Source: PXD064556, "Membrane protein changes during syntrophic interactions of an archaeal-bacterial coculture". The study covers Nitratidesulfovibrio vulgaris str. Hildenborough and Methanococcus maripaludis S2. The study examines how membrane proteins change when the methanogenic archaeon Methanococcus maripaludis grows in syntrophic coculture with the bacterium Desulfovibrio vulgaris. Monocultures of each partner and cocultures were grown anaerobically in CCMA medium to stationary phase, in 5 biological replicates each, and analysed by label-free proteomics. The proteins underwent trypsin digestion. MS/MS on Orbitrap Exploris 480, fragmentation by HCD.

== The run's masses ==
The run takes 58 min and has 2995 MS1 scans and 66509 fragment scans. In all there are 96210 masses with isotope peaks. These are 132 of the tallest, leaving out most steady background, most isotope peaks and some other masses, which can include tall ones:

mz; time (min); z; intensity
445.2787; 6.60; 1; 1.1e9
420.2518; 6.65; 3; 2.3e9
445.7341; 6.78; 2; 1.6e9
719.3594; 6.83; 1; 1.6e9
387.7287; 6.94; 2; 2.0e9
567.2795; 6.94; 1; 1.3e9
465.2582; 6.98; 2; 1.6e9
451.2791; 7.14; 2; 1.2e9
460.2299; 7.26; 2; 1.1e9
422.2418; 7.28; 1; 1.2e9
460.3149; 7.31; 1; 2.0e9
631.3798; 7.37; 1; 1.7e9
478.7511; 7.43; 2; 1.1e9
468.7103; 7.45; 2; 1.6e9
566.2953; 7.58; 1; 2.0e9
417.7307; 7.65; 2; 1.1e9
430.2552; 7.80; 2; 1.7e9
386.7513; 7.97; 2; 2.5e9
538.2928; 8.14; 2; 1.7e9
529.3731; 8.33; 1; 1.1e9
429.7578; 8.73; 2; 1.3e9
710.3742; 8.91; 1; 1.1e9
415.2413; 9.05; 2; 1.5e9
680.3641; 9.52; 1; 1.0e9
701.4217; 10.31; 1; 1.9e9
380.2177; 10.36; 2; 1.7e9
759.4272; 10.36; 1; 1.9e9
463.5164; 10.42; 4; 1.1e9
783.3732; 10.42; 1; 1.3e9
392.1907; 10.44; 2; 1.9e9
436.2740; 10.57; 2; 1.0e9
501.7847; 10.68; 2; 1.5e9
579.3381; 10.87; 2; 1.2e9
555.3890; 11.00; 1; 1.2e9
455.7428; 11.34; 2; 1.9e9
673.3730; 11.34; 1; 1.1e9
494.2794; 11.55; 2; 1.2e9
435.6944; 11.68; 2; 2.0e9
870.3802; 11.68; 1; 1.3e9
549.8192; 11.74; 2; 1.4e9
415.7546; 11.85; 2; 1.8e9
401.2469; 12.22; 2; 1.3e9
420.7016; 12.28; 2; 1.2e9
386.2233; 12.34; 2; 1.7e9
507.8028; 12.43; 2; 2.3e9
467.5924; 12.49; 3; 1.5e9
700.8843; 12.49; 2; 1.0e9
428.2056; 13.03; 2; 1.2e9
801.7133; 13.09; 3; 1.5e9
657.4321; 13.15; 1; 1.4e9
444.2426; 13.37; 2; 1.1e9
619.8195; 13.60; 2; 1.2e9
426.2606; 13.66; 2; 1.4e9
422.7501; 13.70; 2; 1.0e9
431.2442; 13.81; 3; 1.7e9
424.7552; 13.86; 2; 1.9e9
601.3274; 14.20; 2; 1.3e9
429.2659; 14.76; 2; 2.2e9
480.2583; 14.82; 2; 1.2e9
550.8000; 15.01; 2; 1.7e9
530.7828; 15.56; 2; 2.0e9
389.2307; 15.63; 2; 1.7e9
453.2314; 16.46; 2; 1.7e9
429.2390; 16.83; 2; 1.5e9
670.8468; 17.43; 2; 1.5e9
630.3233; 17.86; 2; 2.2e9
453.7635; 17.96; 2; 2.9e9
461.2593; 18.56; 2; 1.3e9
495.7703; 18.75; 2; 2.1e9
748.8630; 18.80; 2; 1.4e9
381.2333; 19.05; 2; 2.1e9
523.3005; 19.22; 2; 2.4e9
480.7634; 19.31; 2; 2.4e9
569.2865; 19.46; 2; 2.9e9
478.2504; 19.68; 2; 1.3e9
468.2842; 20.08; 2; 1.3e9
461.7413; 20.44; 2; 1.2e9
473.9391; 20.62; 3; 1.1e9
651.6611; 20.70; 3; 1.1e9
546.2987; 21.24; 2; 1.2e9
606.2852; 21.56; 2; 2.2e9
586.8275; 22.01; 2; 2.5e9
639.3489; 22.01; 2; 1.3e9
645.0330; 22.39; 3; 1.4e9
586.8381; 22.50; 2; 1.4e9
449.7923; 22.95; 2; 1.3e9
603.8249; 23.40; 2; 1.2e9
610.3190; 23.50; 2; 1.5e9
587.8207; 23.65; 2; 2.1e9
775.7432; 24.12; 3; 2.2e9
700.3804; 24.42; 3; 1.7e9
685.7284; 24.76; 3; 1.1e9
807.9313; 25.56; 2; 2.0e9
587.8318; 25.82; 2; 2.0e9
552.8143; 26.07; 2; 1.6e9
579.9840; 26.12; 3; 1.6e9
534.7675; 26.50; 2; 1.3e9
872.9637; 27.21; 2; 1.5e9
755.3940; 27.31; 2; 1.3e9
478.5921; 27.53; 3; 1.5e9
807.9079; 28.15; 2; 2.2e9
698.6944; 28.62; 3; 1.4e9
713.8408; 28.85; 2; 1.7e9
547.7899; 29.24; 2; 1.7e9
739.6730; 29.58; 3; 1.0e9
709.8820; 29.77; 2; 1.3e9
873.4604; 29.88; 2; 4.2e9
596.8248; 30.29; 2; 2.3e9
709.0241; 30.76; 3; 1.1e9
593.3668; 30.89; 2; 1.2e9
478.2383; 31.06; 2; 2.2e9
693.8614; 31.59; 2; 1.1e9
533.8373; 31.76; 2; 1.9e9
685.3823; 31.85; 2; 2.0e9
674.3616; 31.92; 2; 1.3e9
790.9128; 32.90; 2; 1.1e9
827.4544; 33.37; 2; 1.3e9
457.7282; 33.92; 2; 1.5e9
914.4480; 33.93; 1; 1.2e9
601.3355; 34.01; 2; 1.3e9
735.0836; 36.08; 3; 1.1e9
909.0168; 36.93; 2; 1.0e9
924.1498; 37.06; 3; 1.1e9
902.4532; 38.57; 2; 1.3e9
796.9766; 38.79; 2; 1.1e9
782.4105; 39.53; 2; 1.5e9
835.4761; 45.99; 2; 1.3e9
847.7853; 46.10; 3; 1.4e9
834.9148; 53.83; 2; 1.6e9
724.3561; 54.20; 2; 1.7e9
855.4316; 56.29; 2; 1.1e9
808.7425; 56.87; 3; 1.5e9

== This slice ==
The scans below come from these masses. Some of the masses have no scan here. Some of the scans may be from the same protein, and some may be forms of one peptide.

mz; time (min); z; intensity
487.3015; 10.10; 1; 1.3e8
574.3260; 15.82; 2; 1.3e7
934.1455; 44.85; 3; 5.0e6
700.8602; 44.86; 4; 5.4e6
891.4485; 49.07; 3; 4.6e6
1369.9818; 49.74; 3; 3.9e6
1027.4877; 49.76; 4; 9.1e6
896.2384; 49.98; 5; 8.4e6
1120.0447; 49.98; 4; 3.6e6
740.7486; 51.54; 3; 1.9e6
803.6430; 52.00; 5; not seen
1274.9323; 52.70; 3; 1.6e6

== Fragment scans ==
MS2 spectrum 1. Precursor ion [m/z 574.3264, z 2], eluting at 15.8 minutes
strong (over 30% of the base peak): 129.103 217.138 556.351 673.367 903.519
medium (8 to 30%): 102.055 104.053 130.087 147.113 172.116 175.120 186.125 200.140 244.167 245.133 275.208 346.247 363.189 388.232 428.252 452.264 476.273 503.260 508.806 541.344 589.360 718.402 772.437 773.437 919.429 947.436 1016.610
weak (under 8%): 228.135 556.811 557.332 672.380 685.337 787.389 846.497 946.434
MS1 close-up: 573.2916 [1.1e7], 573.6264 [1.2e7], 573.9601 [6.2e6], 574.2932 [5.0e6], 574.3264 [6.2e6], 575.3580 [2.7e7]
Assigned peaks: 102.055 (immonium E), 104.053 (immonium M), 129.103 (y(1)-H2O), 130.087 (y(1)-NH3), 147.113 (y(1)), 186.125 (int GK), 217.138 (a(2)), 245.133 (b(2)), 363.189 (y(3)), 428.252 (int IGKE), 452.264 (y(8)(2+)), 476.273 (y(4)), 508.806 (y(9)(2+)), 589.360 (y(5)), 672.380 (b(6)), 718.402 (y(6)), 846.497 (y(7)), 903.519 (y(8)), 1016.610 (y(9))
Possible identities:
1) MIGKEIISEK | 99%
Another precursor seems to contribute: LKEMGNSGEVVADNVR [z=3] - 175.120 (y(1)), 388.232 (y(3)), 503.260 (y(4)), 673.367 (y(6)), 772.437 (y(7)), 946.434 (b(9))

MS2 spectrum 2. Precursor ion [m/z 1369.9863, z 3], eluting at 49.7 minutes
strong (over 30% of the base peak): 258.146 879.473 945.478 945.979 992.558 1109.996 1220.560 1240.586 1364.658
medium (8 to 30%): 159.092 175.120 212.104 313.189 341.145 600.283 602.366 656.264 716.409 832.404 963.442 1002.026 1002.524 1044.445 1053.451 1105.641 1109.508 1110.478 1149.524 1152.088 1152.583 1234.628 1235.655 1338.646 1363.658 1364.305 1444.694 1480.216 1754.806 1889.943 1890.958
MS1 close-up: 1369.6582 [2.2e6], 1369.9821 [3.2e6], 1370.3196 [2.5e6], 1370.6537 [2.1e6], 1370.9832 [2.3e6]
Assigned peaks: 159.092 (immonium W), 175.120 (y(1)), 212.104 (int PN), 258.146 (b(3)), 341.145 (int PDQ), 600.283 (b(6)), 602.366 (y(5)), 716.409 (y(6)), 879.473 (y(7)), 945.478 (y(15)(2+)), 945.979 (y(15)(2+) isotope), 963.442 (b(9)), 992.558 (y(8)), 1002.026 (y(16)(2+)), 1002.524 (y(16)(2+) isotope), 1044.445 (b(18)-H2O(2+)), 1053.451 (b(18)(2+)), 1105.641 (y(9)), 1109.996 (b(19)(2+)), 1149.524 (b(10)), 1152.583 (y(18)(2+)), 1220.560 (b(11)), 1338.646 (y(21)(2+)), 1364.305 (precursor-NH3(3+)), 1444.694 (y(23)(2+)), 1480.216 (y(24)(2+)), 1754.806 (y(28)(2+)), 1889.943 (y(15)), 1890.958 (y(15) isotope)
Possible identities:
1) SLGMPNPHEWAPDQEDWN[+0.9840]LPENWEEILYNGLKER | 50%
2) SLGMPNPHEWAPDQ[+0.9840]EDWNLPENWEEILYNGLKER | 35%

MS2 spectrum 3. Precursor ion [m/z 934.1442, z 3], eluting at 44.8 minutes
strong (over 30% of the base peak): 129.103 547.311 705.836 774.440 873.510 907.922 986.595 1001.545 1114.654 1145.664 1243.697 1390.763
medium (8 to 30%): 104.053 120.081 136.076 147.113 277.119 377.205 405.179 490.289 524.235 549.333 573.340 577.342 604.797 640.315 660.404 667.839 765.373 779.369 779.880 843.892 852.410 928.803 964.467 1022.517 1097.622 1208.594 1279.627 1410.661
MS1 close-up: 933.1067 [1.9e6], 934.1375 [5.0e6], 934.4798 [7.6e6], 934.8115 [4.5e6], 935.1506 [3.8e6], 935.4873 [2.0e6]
Assigned peaks: 104.053 (immonium M), 120.081 (immonium F), 129.103 (y(1)-H2O), 147.113 (y(1)), 277.119 (int FE), 377.205 (y(3)), 405.179 (int FEQ), 490.289 (y(4)), 547.311 (y(5)), 577.342 (b(5)), 604.797 (b(11)(2+)), 640.315 (b(12)(2+)), 705.836 (b(13)(2+)), 774.440 (y(7)), 779.369 (b(14)(2+)), 843.892 (b(15)(2+)), 873.510 (y(8)), 907.922 (b(16)(2+)), 964.467 (b(17)(2+)), 986.595 (y(9)), 1022.517 (b(9)), 1097.622 (y(10)-NH3), 1114.654 (y(10)), 1208.594 (b(11)), 1243.697 (y(11)), 1279.627 (b(12)), 1390.763 (y(12)), 1410.661 (b(13))
Possible identities:
1) KFSTISKDDADAMFEQLVNLGLTEK | 99%

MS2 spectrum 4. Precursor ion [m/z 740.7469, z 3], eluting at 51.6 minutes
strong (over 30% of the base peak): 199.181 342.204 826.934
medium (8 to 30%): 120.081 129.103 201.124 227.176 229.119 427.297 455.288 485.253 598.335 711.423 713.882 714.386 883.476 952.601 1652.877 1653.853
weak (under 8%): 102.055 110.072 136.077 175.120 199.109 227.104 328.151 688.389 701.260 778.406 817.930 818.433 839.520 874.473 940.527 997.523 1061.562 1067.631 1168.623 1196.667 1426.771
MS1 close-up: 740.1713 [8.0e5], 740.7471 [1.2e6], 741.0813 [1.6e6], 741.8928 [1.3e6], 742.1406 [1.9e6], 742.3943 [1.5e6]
Assigned peaks: 102.055 (immonium E), 120.081 (immonium F), 136.077 (immonium Y), 175.120 (y(1)), 199.109 (int PE-CO), 199.181 (a(2)), 201.124 (int ID-CO), 227.104 (int PE), 227.176 (b(2)), 229.119 (int ID), 328.151 (int PET), 342.204 (b(3)), 427.297 (a(4)), 455.288 (b(4)), 485.253 (y(3)), 598.335 (y(4)), 711.423 (y(5)), 713.882 (y(11)(2+)), 714.386 (y(11)(2+) isotope), 778.406 (y(12)(2+)), 817.930 (y(13)-H2O(2+)), 818.433 (y(13)-H2O(2+) isotope), 826.934 (y(13)(2+)), 839.520 (y(6)), 874.473 (y(14)-H2O(2+)), 883.476 (y(14)(2+)), 952.601 (y(7)), 997.523 (y(16)(2+)), 1067.631 (y(8)), 1196.667 (y(9)), 1426.771 (y(11))
Possible identities:
1) IIDLLPETEEDLKIIFYR | 99%

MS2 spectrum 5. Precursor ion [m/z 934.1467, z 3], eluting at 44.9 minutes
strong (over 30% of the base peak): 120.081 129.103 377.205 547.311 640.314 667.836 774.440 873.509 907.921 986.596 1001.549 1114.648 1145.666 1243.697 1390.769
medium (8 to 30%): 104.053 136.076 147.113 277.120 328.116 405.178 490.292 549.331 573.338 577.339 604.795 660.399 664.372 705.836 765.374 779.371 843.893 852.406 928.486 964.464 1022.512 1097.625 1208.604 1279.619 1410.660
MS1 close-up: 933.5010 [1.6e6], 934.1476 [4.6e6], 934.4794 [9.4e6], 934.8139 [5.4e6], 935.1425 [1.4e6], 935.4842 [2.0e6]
Same precursor as scan 3 and at about the same time. Recurring here: scan 3's y(4), y(5), y(7), y(8), y(9), y(10), y(11) and y(12).
Assigned peaks: 104.053 (immonium M), 120.081 (immonium F), 129.103 (y(1)-H2O), 147.113 (y(1)), 277.120 (int FE), 377.205 (y(3)), 405.178 (int FEQ), 490.292 (y(4)), 547.311 (y(5)), 577.339 (b(5)), 604.795 (b(11)(2+)), 640.314 (b(12)(2+)), 660.399 (y(6)), 664.372 (b(6)), 705.836 (b(13)(2+)), 774.440 (y(7)), 779.371 (b(14)(2+)), 843.893 (b(15)(2+)), 873.509 (y(8)), 907.921 (b(16)(2+)), 964.464 (b(17)(2+)), 986.596 (y(9)), 1022.512 (b(9)), 1097.625 (y(10)-NH3), 1114.648 (y(10)), 1243.697 (y(11)), 1279.619 (b(12)), 1390.769 (y(12)), 1410.660 (b(13))
Possible identities:
1) KFSTISKDDADAMFEQLVNLGLTEK | 99%

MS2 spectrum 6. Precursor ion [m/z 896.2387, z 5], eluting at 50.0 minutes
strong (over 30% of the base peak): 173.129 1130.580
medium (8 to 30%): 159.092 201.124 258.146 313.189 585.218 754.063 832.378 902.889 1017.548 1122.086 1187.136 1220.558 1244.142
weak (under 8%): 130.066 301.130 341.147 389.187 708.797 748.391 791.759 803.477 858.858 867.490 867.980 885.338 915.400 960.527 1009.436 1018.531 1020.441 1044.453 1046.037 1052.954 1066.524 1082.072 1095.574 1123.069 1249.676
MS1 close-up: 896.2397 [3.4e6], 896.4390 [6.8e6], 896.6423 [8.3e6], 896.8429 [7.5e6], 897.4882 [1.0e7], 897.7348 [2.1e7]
Assigned peaks: 130.066 (y(2)-NH3(2+)), 159.092 (immonium W), 173.129 (a(2)), 201.124 (b(2)), 258.146 (b(3)), 301.130 (int WN), 341.147 (int PDQ), 389.187 (b(4)), 585.218 (int PDQED), 754.063 (y(18)(3+)), 791.759 (y(19)(3+)), 867.490 (y(14)(2+)), 902.889 (b(16)(2+)), 960.527 (y(15)(2+)), 1017.548 (y(16)(2+)), 1044.453 (b(18)-NH3(2+)), 1052.954 (b(18)(2+)), 1082.072 (y(17)(2+)), 1122.086 (y(18)-NH3(2+)), 1130.580 (y(18)(2+)), 1187.136 (y(19)(2+)), 1220.558 (b(11)), 1244.142 (y(20)(2+))
Possible identities:
1) SLGMPNPHEWAPDQEDWNLPENWEEILYNGLKERLEK | 90%

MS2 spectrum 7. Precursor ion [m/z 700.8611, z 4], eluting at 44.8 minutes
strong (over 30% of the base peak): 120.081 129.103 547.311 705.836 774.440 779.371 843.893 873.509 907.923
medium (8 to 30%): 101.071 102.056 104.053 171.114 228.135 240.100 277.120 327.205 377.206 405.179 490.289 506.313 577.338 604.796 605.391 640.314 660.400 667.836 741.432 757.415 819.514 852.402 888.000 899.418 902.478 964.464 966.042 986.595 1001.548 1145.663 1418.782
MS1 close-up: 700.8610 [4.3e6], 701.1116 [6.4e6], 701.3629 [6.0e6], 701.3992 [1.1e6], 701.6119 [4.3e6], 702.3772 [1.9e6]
Same neutral mass as scan 5, at another charge and at about the same time. Recurring here: scan 5's b(17)(2+), y(3), y(4), y(5), y(6), y(7), y(8) and y(9).
Assigned peaks: 101.071 (immonium Q), 102.056 (immonium E), 104.053 (immonium M), 120.081 (immonium F), 129.103 (y(1)-H2O), 277.120 (int FE), 377.206 (y(3)), 405.179 (int FEQ), 490.289 (y(4)), 547.311 (y(5)), 577.338 (b(5)), 604.796 (b(11)(2+)), 640.314 (b(12)(2+)), 660.400 (y(6)), 705.836 (b(13)(2+)), 757.415 (y(7)-NH3), 774.440 (y(7)), 779.371 (b(14)(2+)), 843.893 (b(15)(2+)), 873.509 (y(8)), 907.923 (b(16)(2+)), 964.464 (b(17)(2+)), 986.595 (y(9))
Possible identities:
1) KFSTISKDDADAMFEQLVNLGLTEK | 99%
Another precursor seems to contribute: VAGVVEKPLEMETLVAFLR [z=3] - 171.114 (b(2)), 228.135 (b(3)), 327.205 (b(4)), 506.313 (y(4)), 819.514 (y(7)), 1418.782 (y(12))

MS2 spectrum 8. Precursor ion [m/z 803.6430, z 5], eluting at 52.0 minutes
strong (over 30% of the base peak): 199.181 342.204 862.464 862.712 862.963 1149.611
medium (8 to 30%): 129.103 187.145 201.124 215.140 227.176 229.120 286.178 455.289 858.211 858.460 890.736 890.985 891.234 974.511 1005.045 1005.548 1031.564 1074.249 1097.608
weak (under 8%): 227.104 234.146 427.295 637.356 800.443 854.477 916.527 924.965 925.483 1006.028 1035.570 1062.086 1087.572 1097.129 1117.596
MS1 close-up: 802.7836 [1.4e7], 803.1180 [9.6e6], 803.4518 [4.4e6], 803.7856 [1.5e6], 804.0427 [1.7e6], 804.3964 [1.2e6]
Relative to scan 4, this peptide measures about 1793.96 Da heavier. Recurring here: scan 4's b(2), b(3) and b(4).
Assigned peaks: 129.103 (y(1)-H2O), 199.181 (a(2)), 227.176 (b(2)), 234.146 (y(2)), 286.178 (int VVS), 342.204 (b(3)), 427.295 (a(4)), 455.289 (b(4)), 637.356 (y(11)(2+)), 1031.564 (y(9)), 1074.249 (y(27)(3+)), 1149.611 (y(29)(3+))
Possible identities:
1) IIDLLPETEEDLKIIFYRVDVPENKDEILEVVSK | 90%

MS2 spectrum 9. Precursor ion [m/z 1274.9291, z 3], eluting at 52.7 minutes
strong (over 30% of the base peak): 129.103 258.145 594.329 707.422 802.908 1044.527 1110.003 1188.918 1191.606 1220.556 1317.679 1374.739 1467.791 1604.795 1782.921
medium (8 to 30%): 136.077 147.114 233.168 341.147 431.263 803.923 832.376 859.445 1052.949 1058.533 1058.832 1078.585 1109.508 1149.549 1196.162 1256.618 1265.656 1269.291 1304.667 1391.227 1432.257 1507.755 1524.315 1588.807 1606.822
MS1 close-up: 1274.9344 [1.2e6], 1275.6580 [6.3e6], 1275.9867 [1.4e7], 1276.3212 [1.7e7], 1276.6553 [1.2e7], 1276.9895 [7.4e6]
Assigned peaks: 129.103 (y(1)-H2O), 136.077 (immonium Y), 147.114 (y(1)), 258.145 (b(3)), 341.147 (int PDQ), 431.263 (y(4)), 594.329 (y(5)), 707.422 (y(6)), 802.908 (y(13)(2+)), 859.445 (y(14)(2+)), 1052.949 (b(18)(2+)), 1078.585 (y(9)), 1109.508 (b(19)(2+)), 1110.003 (b(19)(2+) isotope), 1220.556 (b(11)), 1507.755 (y(12)), 1604.795 (y(13))
Possible identities:
1) SLGMPNPHEWAPDQEDWNLPENWEEILYNGLK isolated at M+1 | 85%

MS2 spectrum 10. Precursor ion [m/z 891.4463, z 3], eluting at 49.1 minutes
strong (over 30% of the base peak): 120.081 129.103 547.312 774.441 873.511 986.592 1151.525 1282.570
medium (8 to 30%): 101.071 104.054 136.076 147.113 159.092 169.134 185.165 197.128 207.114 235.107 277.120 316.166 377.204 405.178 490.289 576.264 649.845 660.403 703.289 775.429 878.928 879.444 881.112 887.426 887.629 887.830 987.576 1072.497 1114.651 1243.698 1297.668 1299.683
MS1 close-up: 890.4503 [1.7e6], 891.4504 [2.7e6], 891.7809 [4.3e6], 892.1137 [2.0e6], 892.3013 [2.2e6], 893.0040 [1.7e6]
Compared with scan 3, the neutral mass is about 128.09 Da lighter. Shared peaks include scan 3's y(3), y(4), y(5), y(7), y(8), y(9), y(10) and y(11). Shifted by that mass, divided by the ion's charge: scan 3's b(12) to 1151.525 (b(11) here), b(12)(2+) to 576.264 (b(11)(2+) here), b(13) to 1282.570 (b(12) here).
Assigned peaks: 101.071 (immonium Q), 104.054 (immonium M), 120.081 (immonium F), 129.103 (y(1)-H2O), 147.113 (y(1)), 207.114 (a(2)), 235.107 (b(2)), 277.120 (int FE), 377.204 (y(3)), 405.178 (int FEQ), 490.289 (y(4)), 547.312 (y(5)), 576.264 (b(11)(2+)), 660.403 (y(6)), 774.441 (y(7)), 873.511 (y(8)), 986.592 (y(9)), 1114.651 (y(10)), 1151.525 (b(11)), 1243.698 (y(11)), 1282.570 (b(12))
Possible identities:
1) FSTISKDDADAMFEQLVNLGLTEK | 98%

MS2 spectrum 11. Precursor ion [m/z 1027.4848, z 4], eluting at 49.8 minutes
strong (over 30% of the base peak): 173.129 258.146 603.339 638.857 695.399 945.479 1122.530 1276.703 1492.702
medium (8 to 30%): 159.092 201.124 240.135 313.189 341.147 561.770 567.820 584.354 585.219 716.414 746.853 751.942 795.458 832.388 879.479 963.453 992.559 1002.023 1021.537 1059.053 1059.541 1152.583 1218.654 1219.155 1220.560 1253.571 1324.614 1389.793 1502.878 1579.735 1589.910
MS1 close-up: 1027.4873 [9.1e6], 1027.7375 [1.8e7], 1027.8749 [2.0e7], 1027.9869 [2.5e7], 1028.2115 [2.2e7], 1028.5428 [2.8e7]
Relative to scan 6, the neutral mass is about 370.25 Da lighter. Recurring here: that scan's b(2), b(3) and b(11). Shifted by that mass, divided by the ion's charge: scan 6's y(19)(2+) to 1002.023 (y(16)(2+) here).
Assigned peaks: 159.092 (immonium W), 173.129 (a(2)), 201.124 (b(2)), 240.135 (b(3)-H2O), 258.146 (b(3)), 341.147 (int PDQ), 584.354 (y(5)-H2O), 585.219 (int PDQED), 716.414 (y(6)), 879.479 (y(7)), 945.479 (y(15)(2+)), 963.453 (b(9)), 992.559 (y(8)), 1002.023 (y(16)(2+)), 1059.053 (y(17)(2+)), 1220.560 (b(11))
Possible identities:
1) SLGMPNPHEWAPDQEDWNLPENWEEILYNGLKER | 90%
Another precursor seems to contribute: ALAATRPGPADLAALLSPAAMPYLEDMAQR [z=3] - 1122.530 (y(9)), 1253.571 (y(10)), 1276.703 (b(14)), 1324.614 (y(11)), 1389.793 (b(15)), 1492.702 (y(13)), 1502.878 (b(16)), 1579.735 (y(14)), 1589.910 (b(17))

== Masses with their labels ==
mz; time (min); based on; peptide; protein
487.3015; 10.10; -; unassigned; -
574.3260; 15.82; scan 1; MIGKEIISEK; rpoF
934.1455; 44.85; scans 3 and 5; KFSTISKDDADAMFEQLVNLGLTEK; rpoF
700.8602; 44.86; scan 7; KFSTISKDDADAMFEQLVNLGLTEK; rpoF
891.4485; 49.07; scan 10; FSTISKDDADAMFEQLVNLGLTEK; rpoF
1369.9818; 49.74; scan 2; SLGMPNPHEWAPDQEDWN[+0.9840]LPENWEEILYNGLKER (site uncertain); Reductase, iron-sulfur binding subunit, putative (Q72CJ4)
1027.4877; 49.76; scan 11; SLGMPNPHEWAPDQEDWNLPENWEEILYNGLKER; Reductase, iron-sulfur binding subunit, putative (Q72CJ4)
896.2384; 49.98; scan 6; SLGMPNPHEWAPDQEDWNLPENWEEILYNGLKERLEK; Reductase, iron-sulfur binding subunit, putative (Q72CJ4)
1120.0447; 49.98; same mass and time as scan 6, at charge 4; SLGMPNPHEWAPDQEDWNLPENWEEILYNGLKERLEK; Reductase, iron-sulfur binding subunit, putative (Q72CJ4)
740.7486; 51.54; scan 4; IIDLLPETEEDLKIIFYR; rpoF
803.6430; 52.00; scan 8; IIDLLPETEEDLKIIFYRVDVPENKDEILEVVSK; rpoF
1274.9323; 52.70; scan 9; SLGMPNPHEWAPDQEDWNLPENWEEILYNGLK isolated at M+1; Reductase, iron-sulfur binding subunit, putative (Q72CJ4)

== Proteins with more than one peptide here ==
- Scans 1, 3, 4, 5, 7, 8 and 10: 5 peptides of DNA-directed RNA polymerase subunit Rpo4 (rpoF, Q6M126, Methanococcus maripaludis). These scans cover residues 1-10, 43-67 and 72-105 of its 107 residues.
- Scans 2, 6, 9 and 11: 3 peptides of Reductase, iron-sulfur binding subunit, putative (DVU_1289, Q72CJ4, Nitratidesulfovibrio vulgaris). These scans cover residues 45-81 of its 536 residues.